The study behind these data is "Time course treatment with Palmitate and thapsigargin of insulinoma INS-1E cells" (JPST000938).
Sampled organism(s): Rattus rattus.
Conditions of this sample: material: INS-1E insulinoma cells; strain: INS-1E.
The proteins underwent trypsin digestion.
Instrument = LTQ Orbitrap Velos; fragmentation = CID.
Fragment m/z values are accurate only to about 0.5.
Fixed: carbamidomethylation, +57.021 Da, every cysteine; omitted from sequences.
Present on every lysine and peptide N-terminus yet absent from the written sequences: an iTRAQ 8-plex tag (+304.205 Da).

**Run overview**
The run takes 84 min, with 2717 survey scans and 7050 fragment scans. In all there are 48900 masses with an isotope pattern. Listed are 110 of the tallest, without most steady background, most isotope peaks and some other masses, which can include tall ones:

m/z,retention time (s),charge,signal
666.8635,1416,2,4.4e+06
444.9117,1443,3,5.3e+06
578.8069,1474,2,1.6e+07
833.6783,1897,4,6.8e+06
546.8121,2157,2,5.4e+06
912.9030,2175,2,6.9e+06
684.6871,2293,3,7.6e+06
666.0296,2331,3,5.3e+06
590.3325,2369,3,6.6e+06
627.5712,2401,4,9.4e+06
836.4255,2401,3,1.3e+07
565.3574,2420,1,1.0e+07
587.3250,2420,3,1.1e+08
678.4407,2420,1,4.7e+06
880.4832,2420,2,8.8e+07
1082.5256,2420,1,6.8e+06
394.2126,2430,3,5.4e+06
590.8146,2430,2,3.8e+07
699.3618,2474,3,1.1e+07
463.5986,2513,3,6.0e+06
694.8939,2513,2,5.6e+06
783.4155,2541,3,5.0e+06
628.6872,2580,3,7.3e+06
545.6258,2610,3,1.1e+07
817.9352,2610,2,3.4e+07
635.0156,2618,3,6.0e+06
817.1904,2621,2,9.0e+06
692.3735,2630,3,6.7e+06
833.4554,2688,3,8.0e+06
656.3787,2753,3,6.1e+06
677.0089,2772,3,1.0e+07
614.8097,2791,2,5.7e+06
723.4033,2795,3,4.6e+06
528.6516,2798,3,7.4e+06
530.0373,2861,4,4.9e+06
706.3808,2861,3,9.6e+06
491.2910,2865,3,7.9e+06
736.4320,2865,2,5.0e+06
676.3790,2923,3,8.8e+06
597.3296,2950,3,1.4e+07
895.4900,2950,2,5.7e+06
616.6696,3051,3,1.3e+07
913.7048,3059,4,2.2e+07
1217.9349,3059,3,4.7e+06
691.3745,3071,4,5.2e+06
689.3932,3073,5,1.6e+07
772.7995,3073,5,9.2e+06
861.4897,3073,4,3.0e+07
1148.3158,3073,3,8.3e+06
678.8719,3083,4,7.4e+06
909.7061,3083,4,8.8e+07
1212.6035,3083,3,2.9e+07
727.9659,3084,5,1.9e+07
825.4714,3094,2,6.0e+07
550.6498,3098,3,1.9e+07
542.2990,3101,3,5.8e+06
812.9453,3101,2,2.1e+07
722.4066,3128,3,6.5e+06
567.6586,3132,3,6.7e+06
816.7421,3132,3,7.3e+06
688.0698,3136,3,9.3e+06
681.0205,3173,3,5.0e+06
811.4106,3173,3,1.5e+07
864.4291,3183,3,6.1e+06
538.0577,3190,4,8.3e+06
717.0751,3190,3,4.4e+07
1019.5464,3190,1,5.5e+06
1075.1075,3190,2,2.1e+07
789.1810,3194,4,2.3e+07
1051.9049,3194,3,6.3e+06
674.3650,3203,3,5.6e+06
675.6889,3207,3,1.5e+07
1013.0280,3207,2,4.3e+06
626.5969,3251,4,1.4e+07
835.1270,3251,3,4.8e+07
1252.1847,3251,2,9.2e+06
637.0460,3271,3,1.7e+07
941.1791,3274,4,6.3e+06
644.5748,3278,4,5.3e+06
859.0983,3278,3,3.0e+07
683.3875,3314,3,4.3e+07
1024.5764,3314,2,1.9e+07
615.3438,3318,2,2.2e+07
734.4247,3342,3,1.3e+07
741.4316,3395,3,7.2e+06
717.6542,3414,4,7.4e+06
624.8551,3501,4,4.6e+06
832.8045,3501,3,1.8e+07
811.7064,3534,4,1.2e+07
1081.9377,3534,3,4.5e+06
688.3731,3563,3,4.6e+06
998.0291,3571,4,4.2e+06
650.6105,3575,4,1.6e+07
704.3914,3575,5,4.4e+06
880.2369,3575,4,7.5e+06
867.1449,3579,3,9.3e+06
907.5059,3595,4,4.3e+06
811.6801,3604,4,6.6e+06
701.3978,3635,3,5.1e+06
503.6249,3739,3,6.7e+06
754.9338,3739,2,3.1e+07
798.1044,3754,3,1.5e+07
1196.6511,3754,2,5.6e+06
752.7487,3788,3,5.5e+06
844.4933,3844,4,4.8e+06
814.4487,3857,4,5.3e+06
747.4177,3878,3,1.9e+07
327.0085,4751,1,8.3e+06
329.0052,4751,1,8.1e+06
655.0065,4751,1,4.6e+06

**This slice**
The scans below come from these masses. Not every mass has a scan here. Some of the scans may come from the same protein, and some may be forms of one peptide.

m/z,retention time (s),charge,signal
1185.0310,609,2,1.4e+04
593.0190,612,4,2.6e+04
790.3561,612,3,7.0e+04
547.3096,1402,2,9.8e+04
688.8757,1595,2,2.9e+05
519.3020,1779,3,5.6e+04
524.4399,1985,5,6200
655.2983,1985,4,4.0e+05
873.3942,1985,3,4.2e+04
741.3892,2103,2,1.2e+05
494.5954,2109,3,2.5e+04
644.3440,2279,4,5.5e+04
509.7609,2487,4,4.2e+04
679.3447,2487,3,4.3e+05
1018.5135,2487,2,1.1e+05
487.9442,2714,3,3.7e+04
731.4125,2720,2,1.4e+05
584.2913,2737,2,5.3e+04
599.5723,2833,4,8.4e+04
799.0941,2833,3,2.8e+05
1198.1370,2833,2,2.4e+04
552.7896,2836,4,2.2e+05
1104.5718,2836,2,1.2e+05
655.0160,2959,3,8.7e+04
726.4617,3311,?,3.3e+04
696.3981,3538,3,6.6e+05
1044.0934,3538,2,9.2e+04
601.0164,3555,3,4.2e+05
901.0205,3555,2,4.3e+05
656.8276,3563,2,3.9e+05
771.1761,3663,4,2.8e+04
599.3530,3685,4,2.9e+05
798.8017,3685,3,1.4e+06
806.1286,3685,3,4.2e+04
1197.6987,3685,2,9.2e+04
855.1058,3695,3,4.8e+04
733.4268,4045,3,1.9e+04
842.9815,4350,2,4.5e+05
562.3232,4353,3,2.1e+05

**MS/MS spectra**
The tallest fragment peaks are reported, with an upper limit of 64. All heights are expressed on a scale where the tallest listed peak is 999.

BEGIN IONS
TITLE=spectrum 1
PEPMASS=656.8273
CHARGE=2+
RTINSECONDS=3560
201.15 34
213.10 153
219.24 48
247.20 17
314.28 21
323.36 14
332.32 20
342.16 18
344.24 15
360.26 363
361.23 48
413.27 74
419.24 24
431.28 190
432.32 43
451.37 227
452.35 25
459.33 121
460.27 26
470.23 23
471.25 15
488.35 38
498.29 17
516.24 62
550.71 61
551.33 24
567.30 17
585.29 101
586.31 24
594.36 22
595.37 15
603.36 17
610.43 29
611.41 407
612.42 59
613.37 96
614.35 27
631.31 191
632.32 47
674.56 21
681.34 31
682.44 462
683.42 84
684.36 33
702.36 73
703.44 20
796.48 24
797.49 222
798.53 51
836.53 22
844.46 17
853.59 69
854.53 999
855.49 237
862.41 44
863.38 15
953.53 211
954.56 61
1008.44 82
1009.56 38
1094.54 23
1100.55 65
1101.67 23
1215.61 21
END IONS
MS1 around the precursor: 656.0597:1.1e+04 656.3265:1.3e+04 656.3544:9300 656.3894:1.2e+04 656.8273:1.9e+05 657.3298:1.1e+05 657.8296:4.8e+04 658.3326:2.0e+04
Likeliest peptide: no peptide assigned

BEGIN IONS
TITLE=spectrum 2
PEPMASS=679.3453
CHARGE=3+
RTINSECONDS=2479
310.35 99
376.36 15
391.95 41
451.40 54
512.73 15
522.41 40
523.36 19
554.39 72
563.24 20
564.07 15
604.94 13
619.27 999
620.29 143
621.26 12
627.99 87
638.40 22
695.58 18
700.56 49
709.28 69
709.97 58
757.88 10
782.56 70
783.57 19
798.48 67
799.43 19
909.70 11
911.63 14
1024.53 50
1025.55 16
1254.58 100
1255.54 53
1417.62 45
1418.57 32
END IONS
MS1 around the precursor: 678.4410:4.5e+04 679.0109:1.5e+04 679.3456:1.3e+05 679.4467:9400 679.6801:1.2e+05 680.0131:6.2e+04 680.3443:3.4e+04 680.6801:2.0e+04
Likeliest peptide: AFDCPETEYPAK
Assignment confidence: 0.99
Source protein: Nardilysin (Nrdc, P47245, Rattus norvegicus)
Peak identities:
y3²⁺: 310.35
b1: 376.36
y4²⁺: 391.95
y1: 451.40
y2: 522.41
b7-H2O²⁺: 554.39
b7²⁺: 563.24
b8²⁺: 627.99
b3: 638.40
b9²⁺: 709.28
y4: 782.56
y4 13C: 783.57
b4: 798.48
b4 13C: 799.43
b6: 1024.53
b6 13C: 1025.55
b8: 1254.58
b8 13C: 1255.54
b9: 1417.62
b9 13C: 1418.57

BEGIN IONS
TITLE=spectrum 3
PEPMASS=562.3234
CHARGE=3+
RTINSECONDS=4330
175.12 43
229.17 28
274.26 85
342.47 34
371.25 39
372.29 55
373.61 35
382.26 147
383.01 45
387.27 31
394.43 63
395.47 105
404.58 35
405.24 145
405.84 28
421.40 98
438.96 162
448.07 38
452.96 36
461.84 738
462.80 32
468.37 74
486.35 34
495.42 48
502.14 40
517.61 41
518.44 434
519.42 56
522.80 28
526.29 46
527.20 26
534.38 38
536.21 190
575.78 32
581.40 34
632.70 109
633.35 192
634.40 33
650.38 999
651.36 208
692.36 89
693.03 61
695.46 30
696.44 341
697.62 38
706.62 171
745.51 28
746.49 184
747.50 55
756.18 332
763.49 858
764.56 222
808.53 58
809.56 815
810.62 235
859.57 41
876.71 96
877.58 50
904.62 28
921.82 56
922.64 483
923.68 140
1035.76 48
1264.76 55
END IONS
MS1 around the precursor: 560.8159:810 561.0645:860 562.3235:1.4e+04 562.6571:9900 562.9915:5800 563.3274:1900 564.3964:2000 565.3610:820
Likeliest peptide: YLDLILNDFVR
Assignment confidence: 0.99
Source protein: Lysine--tRNA ligase (Kars1, Q5XIM7, Rattus norvegicus)
Peak identities:
y1: 175.12
y2: 274.26
y6²⁺: 382.26
b4²⁺: 405.24
y3: 421.40
y7²⁺: 438.96
b5-H2O²⁺: 452.96
b5²⁺: 461.84
b1: 468.37
y8-H2O²⁺: 486.35
y8²⁺: 495.42
b6²⁺: 518.44
y4: 536.21
b2: 581.40
b8²⁺: 632.70
y5: 650.38
y5 13C: 651.36
b3: 696.44
b9²⁺: 706.62
y6-H2O: 745.51
y6-NH3: 746.49
y6-NH3 13C: 747.50
b10²⁺: 756.18
y6: 763.49
y6 13C: 764.56
b4: 809.56
b4 13C: 810.62
y7-NH3: 859.57
y7: 876.71
y7 13C: 877.58
b5-H2O: 904.62
b5: 922.64
b5 13C: 923.68
b6: 1035.76
b8: 1264.76

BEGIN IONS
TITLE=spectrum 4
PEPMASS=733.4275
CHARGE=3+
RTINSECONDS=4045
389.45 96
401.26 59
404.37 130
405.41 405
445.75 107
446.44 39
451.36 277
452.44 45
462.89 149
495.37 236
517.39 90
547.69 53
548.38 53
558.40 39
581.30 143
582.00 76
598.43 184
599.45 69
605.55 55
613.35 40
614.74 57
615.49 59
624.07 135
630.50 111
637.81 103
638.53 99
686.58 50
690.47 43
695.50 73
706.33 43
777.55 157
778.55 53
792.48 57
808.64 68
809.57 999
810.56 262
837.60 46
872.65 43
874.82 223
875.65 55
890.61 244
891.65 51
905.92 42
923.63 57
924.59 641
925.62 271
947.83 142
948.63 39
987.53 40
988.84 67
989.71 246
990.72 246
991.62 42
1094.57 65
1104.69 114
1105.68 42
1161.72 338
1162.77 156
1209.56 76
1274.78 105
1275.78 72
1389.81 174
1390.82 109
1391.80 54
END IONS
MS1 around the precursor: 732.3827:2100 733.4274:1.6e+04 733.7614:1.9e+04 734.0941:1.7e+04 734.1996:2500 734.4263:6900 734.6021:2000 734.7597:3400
Likeliest peptide: VLLM[Oxidation]LVDGIDPNFK
Assignment confidence: 0.99
Source protein: Euchromatic histone lysine methyltransferase 1 (Ehmt1, A0A8I6AB09, Rattus norvegicus)
Peak identities:
b4²⁺: 389.45
b1: 404.37
y4²⁺: 405.41
y1: 451.36
y1 13C: 452.44
y5²⁺: 462.89
b6²⁺: 495.37
b2: 517.39
b8²⁺: 581.30
y2: 598.43
y2 13C: 599.45
y8²⁺: 605.55
b3: 630.50
b9²⁺: 637.81
b10-H2O²⁺: 686.58
b4: 777.55
b4 13C: 778.55
y4: 809.57
y4 13C: 810.56
b5-H2O: 872.65
b13²⁺: 874.82
b5: 890.61
b5 13C: 891.65
y5: 924.59
y5 13C: 925.62
b6: 989.71
y7: 1094.57
b7: 1104.69
b7 13C: 1105.68
b8: 1161.72
b8 13C: 1162.77
y8: 1209.56
b9: 1274.78
b9 13C: 1275.78
b10: 1389.81
b10 13C: 1390.82

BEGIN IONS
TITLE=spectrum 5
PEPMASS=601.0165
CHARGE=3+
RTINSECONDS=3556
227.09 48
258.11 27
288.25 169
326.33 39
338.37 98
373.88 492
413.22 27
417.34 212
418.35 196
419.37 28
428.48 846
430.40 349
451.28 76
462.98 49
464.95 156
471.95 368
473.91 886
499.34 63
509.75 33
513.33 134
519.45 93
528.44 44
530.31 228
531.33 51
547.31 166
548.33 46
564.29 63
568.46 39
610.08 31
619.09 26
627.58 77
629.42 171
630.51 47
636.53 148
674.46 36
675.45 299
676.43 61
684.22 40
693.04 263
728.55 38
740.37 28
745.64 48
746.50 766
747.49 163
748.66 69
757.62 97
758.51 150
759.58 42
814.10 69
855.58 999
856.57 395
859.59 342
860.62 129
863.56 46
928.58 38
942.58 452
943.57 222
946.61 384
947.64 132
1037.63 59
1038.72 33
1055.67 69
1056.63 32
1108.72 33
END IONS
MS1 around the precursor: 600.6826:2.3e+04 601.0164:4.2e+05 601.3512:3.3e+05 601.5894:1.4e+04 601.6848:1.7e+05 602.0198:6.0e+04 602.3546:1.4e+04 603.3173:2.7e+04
Likeliest peptide: LEQALSPEVLELR
Assignment confidence: 0.99
Source protein: BolA-like protein 1 (Bola1, A0A8I6AAH7, Rattus norvegicus)
Peak identities:
y2: 288.25
b3²⁺: 338.37
b4²⁺: 373.88
y3: 417.34
y7²⁺: 428.48
b5²⁺: 430.40
b6-H2O²⁺: 464.95
y8²⁺: 471.95
b6²⁺: 473.91
y4-NH3 or b7-H2O²⁺: 513.33
a2 or y9-H2O²⁺: 519.45
y9²⁺: 528.44
y4: 530.31
y4 13C: 531.33
b2: 547.31
b2 13C: 548.33
y5: 629.42
y5 13C: 630.51
b9²⁺: 636.53
b3: 675.45
b3 13C: 676.43
b4-H2O: 728.55
b4: 746.50
b4 13C: 747.49
b11²⁺: 757.62
y6: 758.51
y6 13C: 759.58
b12²⁺: 814.10
y7: 855.58
y7 13C: 856.57
b5: 859.59
b5 13C: 860.62
b6-H2O: 928.58
y8: 942.58
y8 13C: 943.57
b6: 946.61
b6 13C: 947.64
y9-H2O: 1037.63
y9-H2O 13C: 1038.72
y9: 1055.67
y9 13C: 1056.63
y10-H2O: 1108.72

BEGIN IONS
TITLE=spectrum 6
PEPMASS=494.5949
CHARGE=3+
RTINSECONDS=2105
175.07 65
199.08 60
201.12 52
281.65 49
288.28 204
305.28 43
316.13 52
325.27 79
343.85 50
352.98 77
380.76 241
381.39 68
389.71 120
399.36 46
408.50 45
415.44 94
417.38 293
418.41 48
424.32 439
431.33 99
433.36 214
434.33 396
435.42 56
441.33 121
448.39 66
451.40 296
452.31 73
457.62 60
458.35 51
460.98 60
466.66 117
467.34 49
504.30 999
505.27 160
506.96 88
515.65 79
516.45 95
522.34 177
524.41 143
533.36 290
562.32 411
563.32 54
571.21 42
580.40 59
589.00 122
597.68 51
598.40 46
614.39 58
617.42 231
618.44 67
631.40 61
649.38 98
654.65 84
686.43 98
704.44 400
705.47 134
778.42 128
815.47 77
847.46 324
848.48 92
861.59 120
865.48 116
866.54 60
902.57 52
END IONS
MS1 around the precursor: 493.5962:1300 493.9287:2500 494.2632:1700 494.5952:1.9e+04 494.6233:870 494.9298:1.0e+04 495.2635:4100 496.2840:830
Likeliest peptide: EQSESLSELR
Assignment confidence: 0.99
Source protein: MTCL family member 3 (Mtcl3, A0ABK0L8H3, Rattus norvegicus)
Peak identities:
y1: 175.07
y2: 288.28
y6²⁺: 352.98
b4²⁺: 389.71
y3-H2O: 399.36
y3 or y7²⁺: 417.38
b5-H2O²⁺: 424.32
b5²⁺: 433.36
b1: 434.33
b1 13C: 435.42
y8²⁺: 460.98
y4: 504.30
y4 13C: 505.27
b7-H2O²⁺: 524.41
b7²⁺: 533.36
b2: 562.32
b2 13C: 563.32
b8-H2O²⁺: 589.00
y5: 617.42
y5 13C: 618.44
b3-H2O: 631.40
b3: 649.38
b9²⁺: 654.65
y6-H2O: 686.43
y6: 704.44
y6 13C: 705.47
b4: 778.42
y7-H2O: 815.47
b5-H2O: 847.46
b5-H2O 13C: 848.48
b5: 865.48
b5 13C: 866.54

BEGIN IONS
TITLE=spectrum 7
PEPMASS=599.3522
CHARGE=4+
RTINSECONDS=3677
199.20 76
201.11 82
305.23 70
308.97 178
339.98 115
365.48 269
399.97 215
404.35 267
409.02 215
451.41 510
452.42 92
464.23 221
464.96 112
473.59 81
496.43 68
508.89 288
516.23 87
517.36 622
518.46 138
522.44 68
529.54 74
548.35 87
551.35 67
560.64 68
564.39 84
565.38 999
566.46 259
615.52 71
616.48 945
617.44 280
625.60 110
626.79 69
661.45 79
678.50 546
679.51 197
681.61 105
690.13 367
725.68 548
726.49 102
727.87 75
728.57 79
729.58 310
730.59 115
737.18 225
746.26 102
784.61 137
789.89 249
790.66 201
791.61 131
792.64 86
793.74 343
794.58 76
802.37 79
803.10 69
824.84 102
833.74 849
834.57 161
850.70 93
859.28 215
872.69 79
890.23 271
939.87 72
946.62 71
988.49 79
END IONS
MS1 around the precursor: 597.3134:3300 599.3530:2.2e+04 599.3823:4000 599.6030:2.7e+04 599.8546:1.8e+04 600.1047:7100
Likeliest peptide: VIVLSEAEEESLILNK
Assignment confidence: 0.99
Source protein: Nuclear pore complex protein Nup88 (Nup88, O08658, Rattus norvegicus)
Peak identities:
y3²⁺: 339.98
b1: 404.35
y1: 451.41
y1 13C: 452.42
y6²⁺: 496.43
b2: 517.36
b2 13C: 518.46
y2-NH3: 548.35
b8-H2O²⁺: 564.39
y2: 565.38
y2 13C: 566.46
b3: 616.48
b3 13C: 617.44
y8²⁺: 625.60
y3-NH3: 661.45
y3: 678.50
y3 13C: 679.51
y9²⁺: 690.13
y10²⁺: 725.68
b4: 729.58
b4 13C: 730.59
b11-H2O²⁺: 737.18
b11²⁺: 746.26
y11²⁺: 789.89
y4: 791.61
y4 13C: 792.64
b12-H2O²⁺: 793.74
y12²⁺: 833.74
b13²⁺: 859.28
y13²⁺: 890.23
y14²⁺: 939.87

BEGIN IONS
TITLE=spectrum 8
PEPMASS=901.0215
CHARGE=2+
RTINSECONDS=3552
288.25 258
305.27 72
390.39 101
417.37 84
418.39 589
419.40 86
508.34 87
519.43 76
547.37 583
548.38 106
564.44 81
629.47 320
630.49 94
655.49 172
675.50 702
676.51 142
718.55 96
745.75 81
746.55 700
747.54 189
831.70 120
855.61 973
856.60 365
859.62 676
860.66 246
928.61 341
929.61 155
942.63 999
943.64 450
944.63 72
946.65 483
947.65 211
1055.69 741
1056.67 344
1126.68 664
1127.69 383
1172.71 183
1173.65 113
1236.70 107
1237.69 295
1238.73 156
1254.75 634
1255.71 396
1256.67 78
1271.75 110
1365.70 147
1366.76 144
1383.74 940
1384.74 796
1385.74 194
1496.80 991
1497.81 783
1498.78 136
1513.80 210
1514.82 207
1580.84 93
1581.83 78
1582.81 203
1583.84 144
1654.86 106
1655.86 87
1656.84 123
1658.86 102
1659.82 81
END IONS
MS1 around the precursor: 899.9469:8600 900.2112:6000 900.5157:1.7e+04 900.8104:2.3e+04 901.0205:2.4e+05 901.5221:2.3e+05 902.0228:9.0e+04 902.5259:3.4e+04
The same neutral mass as scan 5, in a different charge state and at about the same time. The peaks in common include that scan's b5, b6, y2, y3, y5, y7, y8 and y9.
Likeliest peptide: LEQALSPEVLELR
Assignment confidence: 0.99
Source protein: BolA-like protein 1 (Bola1, A0A8I6AAH7, Rattus norvegicus)
Peak identities:
y2: 288.25
a1: 390.39
y3: 417.37
b1: 418.39
b1 13C: 419.40
a2: 519.43
b2: 547.37
b2 13C: 548.38
y5: 629.47
y5 13C: 630.49
b3: 675.50
b3 13C: 676.51
a4: 718.55
b4: 746.55
b4 13C: 747.54
y7: 855.61
y7 13C: 856.60
b5: 859.62
b5 13C: 860.66
b6-H2O: 928.61
y8: 942.63
y8 13C: 943.64
b6: 946.65
b6 13C: 947.65
y9: 1055.69
y9 13C: 1056.67
y10: 1126.68
y10 13C: 1127.69
b8: 1172.71
b8 13C: 1173.65
y11-H2O: 1236.70
y11-NH3: 1237.69
y11-NH3 13C: 1238.73
y11: 1254.75
y11 13C: 1255.71
b9: 1271.75
y12: 1383.74
y12 13C: 1384.74
b11: 1513.80
b11 13C: 1514.82

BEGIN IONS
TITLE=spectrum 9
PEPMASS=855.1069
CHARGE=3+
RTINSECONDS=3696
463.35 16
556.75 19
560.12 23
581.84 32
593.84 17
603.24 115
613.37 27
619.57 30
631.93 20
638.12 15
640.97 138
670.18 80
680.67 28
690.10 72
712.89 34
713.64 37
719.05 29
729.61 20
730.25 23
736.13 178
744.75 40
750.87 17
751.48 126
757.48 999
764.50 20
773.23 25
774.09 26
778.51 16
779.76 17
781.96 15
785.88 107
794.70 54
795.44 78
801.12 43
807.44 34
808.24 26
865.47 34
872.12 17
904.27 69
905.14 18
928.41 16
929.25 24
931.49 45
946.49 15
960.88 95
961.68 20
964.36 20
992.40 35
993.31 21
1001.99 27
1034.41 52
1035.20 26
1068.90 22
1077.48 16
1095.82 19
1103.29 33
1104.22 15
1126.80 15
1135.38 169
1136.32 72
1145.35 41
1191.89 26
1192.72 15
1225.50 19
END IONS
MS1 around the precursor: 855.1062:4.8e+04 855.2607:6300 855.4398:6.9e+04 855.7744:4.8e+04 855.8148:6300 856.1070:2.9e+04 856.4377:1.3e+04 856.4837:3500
Likeliest peptide: M[Oxidation]IIYRDLISHDELFSDIY
Assignment confidence: 0.98
Source protein: Translationally-controlled tumor protein (Tpt1, P63029, Rattus norvegicus)
Peak identities:
b12³⁺: 603.24
b13³⁺: 640.97
b9²⁺: 713.64
b16-NH3³⁺ or b16-H2O³⁺: 751.48
y6: 757.48
b13²⁺: 960.88
b16²⁺: 1135.38

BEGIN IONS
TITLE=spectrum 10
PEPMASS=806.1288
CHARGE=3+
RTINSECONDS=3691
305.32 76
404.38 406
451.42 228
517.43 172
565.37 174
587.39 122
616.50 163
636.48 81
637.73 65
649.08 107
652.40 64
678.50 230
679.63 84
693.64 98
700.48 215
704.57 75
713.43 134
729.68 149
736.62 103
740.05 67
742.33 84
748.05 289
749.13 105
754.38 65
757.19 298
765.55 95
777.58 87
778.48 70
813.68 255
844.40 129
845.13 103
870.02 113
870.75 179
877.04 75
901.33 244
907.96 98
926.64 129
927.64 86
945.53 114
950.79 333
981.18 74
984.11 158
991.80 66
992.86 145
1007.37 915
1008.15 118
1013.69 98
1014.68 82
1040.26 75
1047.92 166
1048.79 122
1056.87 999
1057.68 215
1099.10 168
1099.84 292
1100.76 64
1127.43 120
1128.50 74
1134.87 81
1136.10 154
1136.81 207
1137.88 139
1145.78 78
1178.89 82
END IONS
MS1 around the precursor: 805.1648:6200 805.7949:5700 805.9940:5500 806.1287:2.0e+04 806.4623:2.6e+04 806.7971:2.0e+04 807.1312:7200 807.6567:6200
Likeliest peptide: unassigned

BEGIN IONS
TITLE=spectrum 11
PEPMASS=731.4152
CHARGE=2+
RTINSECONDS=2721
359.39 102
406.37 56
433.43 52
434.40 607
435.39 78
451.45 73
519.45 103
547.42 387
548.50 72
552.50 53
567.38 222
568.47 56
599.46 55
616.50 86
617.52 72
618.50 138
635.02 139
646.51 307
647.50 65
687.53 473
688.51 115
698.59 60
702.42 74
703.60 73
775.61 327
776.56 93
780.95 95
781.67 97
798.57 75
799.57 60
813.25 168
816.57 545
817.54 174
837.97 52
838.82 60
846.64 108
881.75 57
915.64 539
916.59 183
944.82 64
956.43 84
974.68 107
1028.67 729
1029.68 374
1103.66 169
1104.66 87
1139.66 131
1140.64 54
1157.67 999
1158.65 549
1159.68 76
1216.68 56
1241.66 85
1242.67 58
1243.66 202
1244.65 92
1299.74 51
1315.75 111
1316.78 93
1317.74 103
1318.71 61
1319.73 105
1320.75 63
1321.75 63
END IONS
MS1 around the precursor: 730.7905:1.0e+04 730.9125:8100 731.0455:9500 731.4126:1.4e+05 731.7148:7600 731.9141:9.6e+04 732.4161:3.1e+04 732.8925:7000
Likeliest peptide: ELVEAQELAR
Assignment confidence: 0.99
Source protein: Sarcolemmal membrane-associated protein (Slmap, P0C219, Rattus norvegicus)
Peak identities:
y3: 359.39
a1: 406.37
b1: 434.40
b1 13C: 435.39
a2: 519.45
b2: 547.42
b2 13C: 548.50
y5-NH3: 599.46
y5: 616.50
a3: 618.50
b3: 646.51
b3 13C: 647.50
y6: 687.53
y6 13C: 688.51
b4: 775.61
b4 13C: 776.56
y7-H2O: 798.57
y7: 816.57
y7 13C: 817.54
b5: 846.64
y8: 915.64
y8 13C: 916.59
b6: 974.68
y9: 1028.67
y9 13C: 1029.68
b7: 1103.66
b7 13C: 1104.66
b8: 1216.68

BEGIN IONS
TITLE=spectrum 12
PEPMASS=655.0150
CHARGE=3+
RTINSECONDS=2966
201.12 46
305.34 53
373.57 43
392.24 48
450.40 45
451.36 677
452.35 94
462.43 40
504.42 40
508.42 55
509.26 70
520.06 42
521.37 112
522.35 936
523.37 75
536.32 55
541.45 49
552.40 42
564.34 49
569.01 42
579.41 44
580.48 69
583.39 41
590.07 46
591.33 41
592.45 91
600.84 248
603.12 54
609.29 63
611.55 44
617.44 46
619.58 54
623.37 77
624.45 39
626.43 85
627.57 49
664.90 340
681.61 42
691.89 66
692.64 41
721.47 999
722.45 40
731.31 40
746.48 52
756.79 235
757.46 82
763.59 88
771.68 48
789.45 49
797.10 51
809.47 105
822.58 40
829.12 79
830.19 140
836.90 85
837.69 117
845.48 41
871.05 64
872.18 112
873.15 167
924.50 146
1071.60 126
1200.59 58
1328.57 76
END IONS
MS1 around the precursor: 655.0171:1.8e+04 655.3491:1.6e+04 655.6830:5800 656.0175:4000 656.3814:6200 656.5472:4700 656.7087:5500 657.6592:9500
Likeliest peptide: GFNGEDFEQLAK
Assignment confidence: 0.99
Source protein: Consortin, connexin sorting protein (Cnst, A0A8I5ZKG8, Rattus norvegicus)
Peak identities:
y1: 451.36
y1 13C: 452.35
y2-H2O: 504.42
b2: 509.26
y2: 522.35
y2 13C: 523.37
b7²⁺: 536.32
b8²⁺: 600.84
y3-H2O: 617.44
b3: 623.37
b3 13C: 624.45
b9²⁺: 664.90
b10²⁺: 721.47
y4-NH3: 746.48
b11²⁺: 756.79
y4: 763.59
b5: 809.47
b6: 924.50
b7: 1071.60
b8: 1200.59
b9: 1328.57

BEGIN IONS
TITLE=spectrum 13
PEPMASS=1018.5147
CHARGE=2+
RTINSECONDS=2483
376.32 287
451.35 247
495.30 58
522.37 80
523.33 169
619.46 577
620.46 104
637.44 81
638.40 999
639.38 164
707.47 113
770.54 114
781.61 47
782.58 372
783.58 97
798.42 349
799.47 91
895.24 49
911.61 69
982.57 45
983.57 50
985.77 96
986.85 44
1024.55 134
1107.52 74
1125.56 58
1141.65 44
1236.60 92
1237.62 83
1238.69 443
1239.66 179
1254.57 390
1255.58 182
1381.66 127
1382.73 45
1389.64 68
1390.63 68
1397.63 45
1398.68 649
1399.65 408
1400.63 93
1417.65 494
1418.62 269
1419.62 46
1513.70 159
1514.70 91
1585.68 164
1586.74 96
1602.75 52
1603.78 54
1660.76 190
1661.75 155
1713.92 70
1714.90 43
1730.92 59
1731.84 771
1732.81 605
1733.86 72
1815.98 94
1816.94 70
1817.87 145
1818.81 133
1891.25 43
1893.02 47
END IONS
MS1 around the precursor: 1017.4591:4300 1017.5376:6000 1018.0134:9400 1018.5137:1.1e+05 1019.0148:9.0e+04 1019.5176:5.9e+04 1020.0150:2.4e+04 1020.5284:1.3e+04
Same neutral mass as scan 2, in a different charge state and at about the same time. Shared peaks include scan 2's b3, b4, b6, b8, b9, y1, y2 and y4.
Likeliest peptide: AFDCPETEYPAK
Assignment confidence: 0.99
Source protein: Nardilysin (Nrdc, P47245, Rattus norvegicus)
Peak identities:
b1: 376.32
y1: 451.35
a2: 495.30
y2: 522.37
b2: 523.33
y3: 619.46
b3: 638.40
b3 13C: 639.38
a4: 770.54
y4: 782.58
y4 13C: 783.58
b4: 798.42
b4 13C: 799.47
y5: 911.61
b6: 1024.55
b7-H2O: 1107.52
b7: 1125.56
y7: 1141.65
b8-H2O: 1236.60
b8-H2O 13C: 1237.62
y8: 1238.69
y8 13C: 1239.66
b8: 1254.57
b8 13C: 1255.58
y9-NH3: 1381.66
y9-NH3 13C: 1382.73
a9: 1389.64
y9: 1398.68
y9 13C: 1399.65
b9: 1417.65
b9 13C: 1418.62
y10: 1513.70
b11: 1585.68
b11 13C: 1586.74
y11: 1660.76
y11 13C: 1661.75

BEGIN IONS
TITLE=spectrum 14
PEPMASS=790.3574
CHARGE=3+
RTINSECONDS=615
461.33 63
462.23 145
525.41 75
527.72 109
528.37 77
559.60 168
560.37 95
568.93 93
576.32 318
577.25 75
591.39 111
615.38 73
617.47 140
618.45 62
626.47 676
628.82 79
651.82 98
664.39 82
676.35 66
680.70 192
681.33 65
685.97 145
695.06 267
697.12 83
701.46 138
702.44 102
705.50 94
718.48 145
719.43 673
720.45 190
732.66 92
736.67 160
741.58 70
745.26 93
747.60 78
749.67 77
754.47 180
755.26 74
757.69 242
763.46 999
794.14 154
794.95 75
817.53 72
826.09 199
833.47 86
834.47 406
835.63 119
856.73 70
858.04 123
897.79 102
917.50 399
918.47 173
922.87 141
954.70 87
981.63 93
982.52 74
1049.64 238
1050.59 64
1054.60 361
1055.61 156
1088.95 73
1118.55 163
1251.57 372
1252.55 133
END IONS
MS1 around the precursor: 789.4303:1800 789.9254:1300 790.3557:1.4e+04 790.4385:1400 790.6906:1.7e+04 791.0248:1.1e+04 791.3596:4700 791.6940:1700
Likeliest peptide: RDEQSESDHM[Oxidation]DQETVSR
Assignment confidence: 0.99
Source protein: Protein MON2 homolog (Mon2, D3ZCG3, Rattus norvegicus)
Peak identities:
b1: 461.33
y4: 462.23
b6²⁺: 525.41
b7²⁺: 568.93
b2: 576.32
b2 13C: 577.25
y5: 591.39
y10²⁺ or b8-H2O²⁺: 617.47
b8²⁺: 626.47
b9-H2O²⁺: 685.97
b9²⁺: 695.06
y6-H2O: 701.46
b3: 705.50
y6: 719.43
y6 13C: 720.45
b16³⁺: 732.66
b11²⁺: 826.09
b4: 833.47
y7: 834.47
y7 13C: 835.63
y15²⁺: 897.79
b13²⁺: 954.70
y8: 981.63
y8 13C: 982.52
b6: 1049.64
b6 13C: 1050.59
b15²⁺: 1054.60
y9: 1118.55
b8: 1251.57
b8 13C: 1252.55

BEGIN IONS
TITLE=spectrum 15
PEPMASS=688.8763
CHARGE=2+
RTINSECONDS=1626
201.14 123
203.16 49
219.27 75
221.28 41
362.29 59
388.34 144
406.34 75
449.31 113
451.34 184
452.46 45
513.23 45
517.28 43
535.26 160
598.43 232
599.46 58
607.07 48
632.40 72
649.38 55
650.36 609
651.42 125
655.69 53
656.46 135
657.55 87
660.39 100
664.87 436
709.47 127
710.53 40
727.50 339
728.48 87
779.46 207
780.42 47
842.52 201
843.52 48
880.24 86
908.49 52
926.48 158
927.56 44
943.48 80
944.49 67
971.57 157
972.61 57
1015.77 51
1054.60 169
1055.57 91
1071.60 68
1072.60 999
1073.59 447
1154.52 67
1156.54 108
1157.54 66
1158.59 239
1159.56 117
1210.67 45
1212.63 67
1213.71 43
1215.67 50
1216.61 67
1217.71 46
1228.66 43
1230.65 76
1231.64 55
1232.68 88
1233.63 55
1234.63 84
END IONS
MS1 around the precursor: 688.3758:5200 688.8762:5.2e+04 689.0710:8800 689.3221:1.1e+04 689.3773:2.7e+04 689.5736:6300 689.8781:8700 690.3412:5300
Likeliest peptide: AMGSGAM[Oxidation]K
Assignment confidence: 0.30
Source protein: Olfactory receptor family 12 subfamily J member 2 (LOC120093064, D3ZU09, Rattus norvegicus), if the peptide is right
Peak identities:
y1: 451.34
y1 13C: 452.46
y2: 598.43
y2 13C: 599.46
y4-NH3: 709.47
y4-NH3 13C: 710.53
b6: 779.46
b6 13C: 780.42
b7-H2O: 908.49
b7: 926.48
b7 13C: 927.56

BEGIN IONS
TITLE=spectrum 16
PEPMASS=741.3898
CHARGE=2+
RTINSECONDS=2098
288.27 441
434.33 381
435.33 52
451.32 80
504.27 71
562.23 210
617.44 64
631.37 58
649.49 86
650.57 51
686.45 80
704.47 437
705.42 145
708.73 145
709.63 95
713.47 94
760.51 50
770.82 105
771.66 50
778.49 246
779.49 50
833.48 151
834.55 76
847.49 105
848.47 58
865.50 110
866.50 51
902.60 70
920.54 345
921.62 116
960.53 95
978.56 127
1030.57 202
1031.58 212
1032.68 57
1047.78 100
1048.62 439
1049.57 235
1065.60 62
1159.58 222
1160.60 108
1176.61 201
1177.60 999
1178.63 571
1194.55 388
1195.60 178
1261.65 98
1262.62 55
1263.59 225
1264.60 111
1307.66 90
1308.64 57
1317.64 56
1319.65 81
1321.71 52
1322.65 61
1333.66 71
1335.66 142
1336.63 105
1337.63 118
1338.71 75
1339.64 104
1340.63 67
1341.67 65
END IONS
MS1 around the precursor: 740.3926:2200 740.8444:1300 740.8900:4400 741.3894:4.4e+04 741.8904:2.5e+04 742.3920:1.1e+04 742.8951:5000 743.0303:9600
The same neutral mass as scan 6, at another charge and at about the same time. Recurring here: scan 6's b2, b3, b4, b5, y2, y4, y5 and y6.
Likeliest peptide: EQSESLSELR
Assignment confidence: 0.99
Source protein: MTCL family member 3 (Mtcl3, A0ABK0L8H3, Rattus norvegicus)
Peak identities:
y2: 288.27
b1: 434.33
b1 13C: 435.33
y4: 504.27
b2: 562.23
y5: 617.44
b3-H2O: 631.37
b3: 649.49
y6-H2O: 686.45
y6: 704.47
y6 13C: 705.42
b4-H2O: 760.51
b4: 778.49
b4 13C: 779.49
y7: 833.48
y7 13C: 834.55
b5-H2O: 847.49
b5: 865.50
b5 13C: 866.50
y8-H2O: 902.60
y8: 920.54
y8 13C: 921.62
b6-H2O: 960.53
b6: 978.56
y9-H2O: 1030.57
y9-NH3: 1031.58
y9-NH3 13C: 1032.68
y9: 1048.62
y9 13C: 1049.57
b7: 1065.60
b8-H2O: 1176.61
b8-NH3: 1177.60
b8-NH3 13C: 1178.63
b8: 1194.55
b8 13C: 1195.60
b9: 1307.66
b9 13C: 1308.64

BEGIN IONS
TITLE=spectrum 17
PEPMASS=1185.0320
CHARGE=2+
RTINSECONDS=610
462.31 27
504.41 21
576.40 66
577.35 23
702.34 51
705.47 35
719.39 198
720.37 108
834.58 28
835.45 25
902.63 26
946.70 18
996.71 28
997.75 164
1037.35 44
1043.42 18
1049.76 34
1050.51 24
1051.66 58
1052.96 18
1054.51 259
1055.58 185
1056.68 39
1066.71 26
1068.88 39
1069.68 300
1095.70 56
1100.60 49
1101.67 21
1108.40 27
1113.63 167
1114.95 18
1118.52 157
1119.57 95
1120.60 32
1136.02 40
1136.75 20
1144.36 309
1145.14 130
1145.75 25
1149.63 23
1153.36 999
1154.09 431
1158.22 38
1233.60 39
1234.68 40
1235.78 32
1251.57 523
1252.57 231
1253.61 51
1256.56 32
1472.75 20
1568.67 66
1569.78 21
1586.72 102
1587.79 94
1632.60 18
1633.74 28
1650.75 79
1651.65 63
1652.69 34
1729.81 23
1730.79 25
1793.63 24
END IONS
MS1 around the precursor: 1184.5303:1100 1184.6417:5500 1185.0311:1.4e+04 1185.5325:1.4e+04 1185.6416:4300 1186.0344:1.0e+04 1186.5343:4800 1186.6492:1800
Same neutral mass as scan 14, at another charge and at about the same time. The peaks in common include scan 14's b2, b3, b8, b15²⁺, y4 and y6.
Likeliest peptide: RDEQSESDHM[Oxidation]DQETVSR
Assignment confidence: 0.99
Source protein: Protein MON2 homolog (Mon2, D3ZCG3, Rattus norvegicus)
Peak identities:
y4: 462.31
b2: 576.40
b2 13C: 577.35
y6-NH3: 702.34
b3: 705.47
y6: 719.39
y6 13C: 720.37
b5-H2O: 902.63
b15²⁺: 1054.51
y9-H2O: 1100.60
y9-H2O 13C: 1101.67
y9 or b7-H2O: 1118.52
b8-NH3: 1234.68
b8-NH3 13C: 1235.78
b8: 1251.57
b8 13C: 1252.57
b11-NH3: 1633.74
b11: 1650.75
b11 13C: 1651.65
y15: 1793.63

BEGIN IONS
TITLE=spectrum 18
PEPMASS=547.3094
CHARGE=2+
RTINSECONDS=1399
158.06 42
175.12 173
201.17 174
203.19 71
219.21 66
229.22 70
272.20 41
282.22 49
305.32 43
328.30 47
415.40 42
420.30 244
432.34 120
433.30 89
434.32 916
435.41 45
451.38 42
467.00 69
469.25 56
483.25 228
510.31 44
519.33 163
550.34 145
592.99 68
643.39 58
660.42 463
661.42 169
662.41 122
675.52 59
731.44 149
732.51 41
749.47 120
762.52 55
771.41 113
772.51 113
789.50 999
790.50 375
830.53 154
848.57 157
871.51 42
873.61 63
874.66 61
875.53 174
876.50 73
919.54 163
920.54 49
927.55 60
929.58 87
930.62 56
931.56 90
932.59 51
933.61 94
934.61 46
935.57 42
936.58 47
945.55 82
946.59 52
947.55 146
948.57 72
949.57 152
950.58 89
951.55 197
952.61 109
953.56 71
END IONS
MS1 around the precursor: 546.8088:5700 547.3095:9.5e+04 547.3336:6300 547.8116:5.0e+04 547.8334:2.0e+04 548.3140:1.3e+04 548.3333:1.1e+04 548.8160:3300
Likeliest peptide: EDLSVAR
Assignment confidence: 0.70
Source protein: Exportin-6 (Xpo6, A6I931, Rattus norvegicus), if the peptide is right
Peak identities:
y1-NH3: 158.06
y1: 175.12
y2-NH3: 229.22
y3-NH3: 328.30
y4: 432.34
b1: 434.32
b1 13C: 435.41
y6-NH3: 643.39
y6: 660.42
y6 13C: 661.42
b3: 662.41
b4-H2O: 731.44
b4-H2O 13C: 732.51
b4: 749.47
b5-H2O: 830.53
b5: 848.57
b6: 919.54
b6 13C: 920.54

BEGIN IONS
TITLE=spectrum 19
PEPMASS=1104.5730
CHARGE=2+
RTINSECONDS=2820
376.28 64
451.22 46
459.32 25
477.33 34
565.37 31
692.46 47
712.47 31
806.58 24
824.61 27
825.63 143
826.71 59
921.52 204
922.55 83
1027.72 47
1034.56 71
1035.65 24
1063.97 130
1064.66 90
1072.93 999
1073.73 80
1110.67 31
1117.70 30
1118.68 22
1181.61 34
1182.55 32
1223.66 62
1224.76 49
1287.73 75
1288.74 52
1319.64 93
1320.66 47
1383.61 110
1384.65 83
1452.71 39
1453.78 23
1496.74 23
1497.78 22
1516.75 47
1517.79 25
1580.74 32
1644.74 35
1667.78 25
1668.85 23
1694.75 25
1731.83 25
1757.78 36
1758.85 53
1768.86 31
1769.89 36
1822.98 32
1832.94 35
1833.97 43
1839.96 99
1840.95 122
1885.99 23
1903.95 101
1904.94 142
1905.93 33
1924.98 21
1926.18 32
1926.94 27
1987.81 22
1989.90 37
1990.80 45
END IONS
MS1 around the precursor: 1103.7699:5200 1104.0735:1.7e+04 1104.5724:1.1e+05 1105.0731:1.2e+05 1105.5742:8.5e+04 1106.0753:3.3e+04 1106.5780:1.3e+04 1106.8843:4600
Likeliest peptide: ATSQGGDLM[Oxidation]SDLFNK
Assignment confidence: 0.99
Source protein: WASH complex subunit 1 (Washc1, B2RYF7, Rattus norvegicus)
Peak identities:
b1: 376.28
y1: 451.22
b2-H2O: 459.32
b2: 477.33
y2: 565.37
b4: 692.46
y3: 712.47
b6: 806.58
y4: 825.63
y4 13C: 826.71
b7: 921.52
y6: 1027.72
b8: 1034.56
b8 13C: 1035.65
b9: 1181.61
y8: 1287.73
y8 13C: 1288.74
b11: 1383.61
b11 13C: 1384.65
b12: 1496.74
b12 13C: 1497.78
y11: 1516.75
y11 13C: 1517.79
y12: 1644.74
y13: 1731.83
b14: 1757.78
y14: 1832.94
y14 13C: 1833.97

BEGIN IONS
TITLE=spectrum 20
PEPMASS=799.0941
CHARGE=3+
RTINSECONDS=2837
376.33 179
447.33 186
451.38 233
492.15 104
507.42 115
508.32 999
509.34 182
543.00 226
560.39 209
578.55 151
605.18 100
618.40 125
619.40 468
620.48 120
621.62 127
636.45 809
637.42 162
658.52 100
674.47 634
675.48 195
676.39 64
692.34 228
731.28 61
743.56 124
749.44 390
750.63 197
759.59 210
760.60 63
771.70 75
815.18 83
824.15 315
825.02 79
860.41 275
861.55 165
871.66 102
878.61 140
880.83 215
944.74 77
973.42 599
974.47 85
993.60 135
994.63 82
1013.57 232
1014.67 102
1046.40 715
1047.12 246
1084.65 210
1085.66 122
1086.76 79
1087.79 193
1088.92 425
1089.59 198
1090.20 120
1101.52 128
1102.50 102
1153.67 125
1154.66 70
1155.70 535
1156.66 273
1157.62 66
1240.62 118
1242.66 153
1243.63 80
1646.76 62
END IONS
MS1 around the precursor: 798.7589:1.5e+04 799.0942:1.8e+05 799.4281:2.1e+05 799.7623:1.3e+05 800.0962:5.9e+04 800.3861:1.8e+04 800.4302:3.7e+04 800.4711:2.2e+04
Likeliest peptide: AALNLPEAASCDEIQGK
Assignment confidence: 0.99
Source protein: DNA-directed RNA polymerase I subunit RPA1 (Polr1a, O54889, Rattus norvegicus)
Peak identities:
b1: 376.33
b2: 447.33
y1: 451.38
b7²⁺: 507.42
y2: 508.32
y2 13C: 509.34
b8²⁺: 543.00
b3: 560.39
b9²⁺: 578.55
y3-H2O: 618.40
y3-NH3: 619.40
y3-NH3 13C: 620.48
y3: 636.45
y3 13C: 637.42
b4: 674.47
b4 13C: 675.48
y10²⁺: 692.34
y4: 749.44
y4 13C: 750.63
b12²⁺: 759.59
b13²⁺: 824.15
b14-H2O²⁺: 871.66
y5: 878.61
b14²⁺: 880.83
b15²⁺: 944.74
b16²⁺: 973.42
y6: 993.60
y6 13C: 994.63
b7: 1013.57
b7 13C: 1014.67
b8: 1084.65
b8 13C: 1085.66
y7: 1153.67
y7 13C: 1154.66
b9: 1155.70
b9 13C: 1156.66
y8: 1240.62
b10: 1242.66
b10 13C: 1243.63
b13: 1646.76

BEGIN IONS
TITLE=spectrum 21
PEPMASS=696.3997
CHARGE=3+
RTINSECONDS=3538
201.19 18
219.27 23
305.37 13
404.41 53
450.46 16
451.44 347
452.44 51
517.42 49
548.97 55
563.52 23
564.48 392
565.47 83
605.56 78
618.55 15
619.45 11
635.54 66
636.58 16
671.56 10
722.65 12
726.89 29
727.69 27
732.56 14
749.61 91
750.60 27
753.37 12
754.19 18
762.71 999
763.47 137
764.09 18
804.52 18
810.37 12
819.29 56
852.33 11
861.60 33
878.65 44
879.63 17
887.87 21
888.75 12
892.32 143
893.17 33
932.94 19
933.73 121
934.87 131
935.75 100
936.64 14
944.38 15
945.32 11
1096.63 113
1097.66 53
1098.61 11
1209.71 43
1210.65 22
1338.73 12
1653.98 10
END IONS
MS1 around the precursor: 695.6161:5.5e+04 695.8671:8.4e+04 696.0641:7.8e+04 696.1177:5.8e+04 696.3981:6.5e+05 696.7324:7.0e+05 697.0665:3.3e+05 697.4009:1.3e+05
Likeliest peptide: VITADEYLENALK
Assignment confidence: 0.99
Source protein: RCG28487 (Gbp7, A6HW64, Rattus norvegicus)
Peak identities:
b1: 404.41
y1: 451.44
y1 13C: 452.44
b2: 517.42
b7²⁺: 548.97
y2: 564.48
y2 13C: 565.47
b8²⁺: 605.56
y3: 635.54
y3 13C: 636.58
y4: 749.61
y4 13C: 750.60
b11²⁺: 762.71
b12²⁺: 819.29
y5-NH3: 861.60
y5: 878.65
y5 13C: 879.63
b6: 933.73
b7: 1096.63
b7 13C: 1097.66
b8: 1209.71
b8 13C: 1210.65

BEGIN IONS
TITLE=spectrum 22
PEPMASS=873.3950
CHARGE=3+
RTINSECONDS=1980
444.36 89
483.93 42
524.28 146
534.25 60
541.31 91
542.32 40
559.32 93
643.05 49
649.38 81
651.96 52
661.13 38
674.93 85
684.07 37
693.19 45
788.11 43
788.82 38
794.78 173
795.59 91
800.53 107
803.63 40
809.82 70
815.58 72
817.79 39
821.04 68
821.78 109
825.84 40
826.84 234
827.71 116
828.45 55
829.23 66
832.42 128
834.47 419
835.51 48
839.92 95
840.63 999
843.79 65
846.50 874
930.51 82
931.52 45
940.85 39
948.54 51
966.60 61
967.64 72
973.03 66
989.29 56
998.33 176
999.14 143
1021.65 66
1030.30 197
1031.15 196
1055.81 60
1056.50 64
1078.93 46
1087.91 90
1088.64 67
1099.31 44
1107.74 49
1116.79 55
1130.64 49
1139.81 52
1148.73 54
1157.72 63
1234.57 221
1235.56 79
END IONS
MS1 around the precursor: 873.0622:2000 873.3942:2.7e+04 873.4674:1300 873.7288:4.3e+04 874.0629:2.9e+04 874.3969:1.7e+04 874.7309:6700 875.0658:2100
Likeliest peptide: SQESGYYDRM[Oxidation]DYEDDRLR
Assignment confidence: 0.90
Source protein: Matrin-3 (Matr3, P43244, Rattus norvegicus)
Peak identities:
y3: 444.36
y4-H2O or y8²⁺: 541.31
y4: 559.32
b3: 649.38
b11²⁺: 826.84
y7-H2O: 948.54
y7: 966.60
b13²⁺: 973.03
b14²⁺: 1030.30
b15²⁺: 1087.91
b8: 1234.57
b8 13C: 1235.56

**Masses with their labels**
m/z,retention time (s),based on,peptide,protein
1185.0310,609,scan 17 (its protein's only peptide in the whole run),RDEQSESDHM[Oxidation]DQETVSR,Mon2 (rests on one peptide)
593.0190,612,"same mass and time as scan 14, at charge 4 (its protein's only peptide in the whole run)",RDEQSESDHM[Oxidation]DQETVSR,Mon2 (rests on one peptide)
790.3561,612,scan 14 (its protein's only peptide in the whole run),RDEQSESDHM[Oxidation]DQETVSR,Mon2 (rests on one peptide)
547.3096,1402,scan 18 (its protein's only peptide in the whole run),EDLSVAR (uncertain),"Xpo6, if the peptide is right (rests on one peptide)"
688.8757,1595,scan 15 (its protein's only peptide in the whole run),AMGSGAM[Oxidation]K (only a guess),"Olfactory receptor family 12 subfamily J member 2 (D3ZU09), if the peptide is right (rests on one peptide)"
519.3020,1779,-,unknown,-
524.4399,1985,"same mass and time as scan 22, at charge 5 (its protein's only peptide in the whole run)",SQESGYYDRM[Oxidation]DYEDDRLR,Matr3 (rests on one peptide)
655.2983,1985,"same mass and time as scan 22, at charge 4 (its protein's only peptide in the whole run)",SQESGYYDRM[Oxidation]DYEDDRLR,Matr3 (rests on one peptide)
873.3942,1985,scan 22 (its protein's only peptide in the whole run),SQESGYYDRM[Oxidation]DYEDDRLR,Matr3 (rests on one peptide)
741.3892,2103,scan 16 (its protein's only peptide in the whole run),EQSESLSELR,Mtcl3 (rests on one peptide)
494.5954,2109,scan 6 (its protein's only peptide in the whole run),EQSESLSELR,Mtcl3 (rests on one peptide)
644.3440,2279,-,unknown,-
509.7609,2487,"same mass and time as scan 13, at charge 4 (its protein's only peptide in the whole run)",AFDCPETEYPAK,Nrdc (rests on one peptide)
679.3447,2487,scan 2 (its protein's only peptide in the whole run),AFDCPETEYPAK,Nrdc (rests on one peptide)
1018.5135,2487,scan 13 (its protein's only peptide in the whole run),AFDCPETEYPAK,Nrdc (rests on one peptide)
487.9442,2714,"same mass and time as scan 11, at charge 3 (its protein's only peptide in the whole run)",ELVEAQELAR,Slmap (rests on one peptide)
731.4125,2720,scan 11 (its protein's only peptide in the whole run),ELVEAQELAR,Slmap (rests on one peptide)
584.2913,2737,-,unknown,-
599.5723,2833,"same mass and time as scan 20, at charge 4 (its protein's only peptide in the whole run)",AALNLPEAASCDEIQGK,Polr1a (rests on one peptide)
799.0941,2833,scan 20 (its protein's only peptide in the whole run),AALNLPEAASCDEIQGK,Polr1a (rests on one peptide)
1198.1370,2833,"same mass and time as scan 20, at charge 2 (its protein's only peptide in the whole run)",AALNLPEAASCDEIQGK,Polr1a (rests on one peptide)
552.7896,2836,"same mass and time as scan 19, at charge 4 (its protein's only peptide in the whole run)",ATSQGGDLM[Oxidation]SDLFNK,Washc1 (rests on one peptide)
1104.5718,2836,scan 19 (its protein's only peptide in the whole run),ATSQGGDLM[Oxidation]SDLFNK,Washc1 (rests on one peptide)
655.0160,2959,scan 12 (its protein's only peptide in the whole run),GFNGEDFEQLAK,Cnst (rests on one peptide)
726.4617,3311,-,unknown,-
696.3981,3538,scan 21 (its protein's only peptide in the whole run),VITADEYLENALK,Gbp7 (rests on one peptide)
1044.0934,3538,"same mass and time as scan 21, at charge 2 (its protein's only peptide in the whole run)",VITADEYLENALK,Gbp7 (rests on one peptide)
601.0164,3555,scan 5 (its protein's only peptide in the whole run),LEQALSPEVLELR,Bola1 (rests on one peptide)
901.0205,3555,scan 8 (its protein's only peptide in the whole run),LEQALSPEVLELR,Bola1 (rests on one peptide)
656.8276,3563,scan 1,unknown,-
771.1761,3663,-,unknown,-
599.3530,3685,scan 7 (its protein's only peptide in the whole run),VIVLSEAEEESLILNK,Nup88 (rests on one peptide)
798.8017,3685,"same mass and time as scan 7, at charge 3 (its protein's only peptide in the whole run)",VIVLSEAEEESLILNK,Nup88 (rests on one peptide)
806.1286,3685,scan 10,unknown,-
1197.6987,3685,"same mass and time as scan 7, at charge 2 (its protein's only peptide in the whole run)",VIVLSEAEEESLILNK,Nup88 (rests on one peptide)
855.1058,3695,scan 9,M[Oxidation]IIYRDLISHDELFSDIY,Tpt1
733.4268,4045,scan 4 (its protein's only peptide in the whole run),VLLM[Oxidation]LVDGIDPNFK,Ehmt1 (rests on one peptide)
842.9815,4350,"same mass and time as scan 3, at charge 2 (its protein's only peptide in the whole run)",YLDLILNDFVR,Kars1 (rests on one peptide)
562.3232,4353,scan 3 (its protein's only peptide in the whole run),YLDLILNDFVR,Kars1 (rests on one peptide)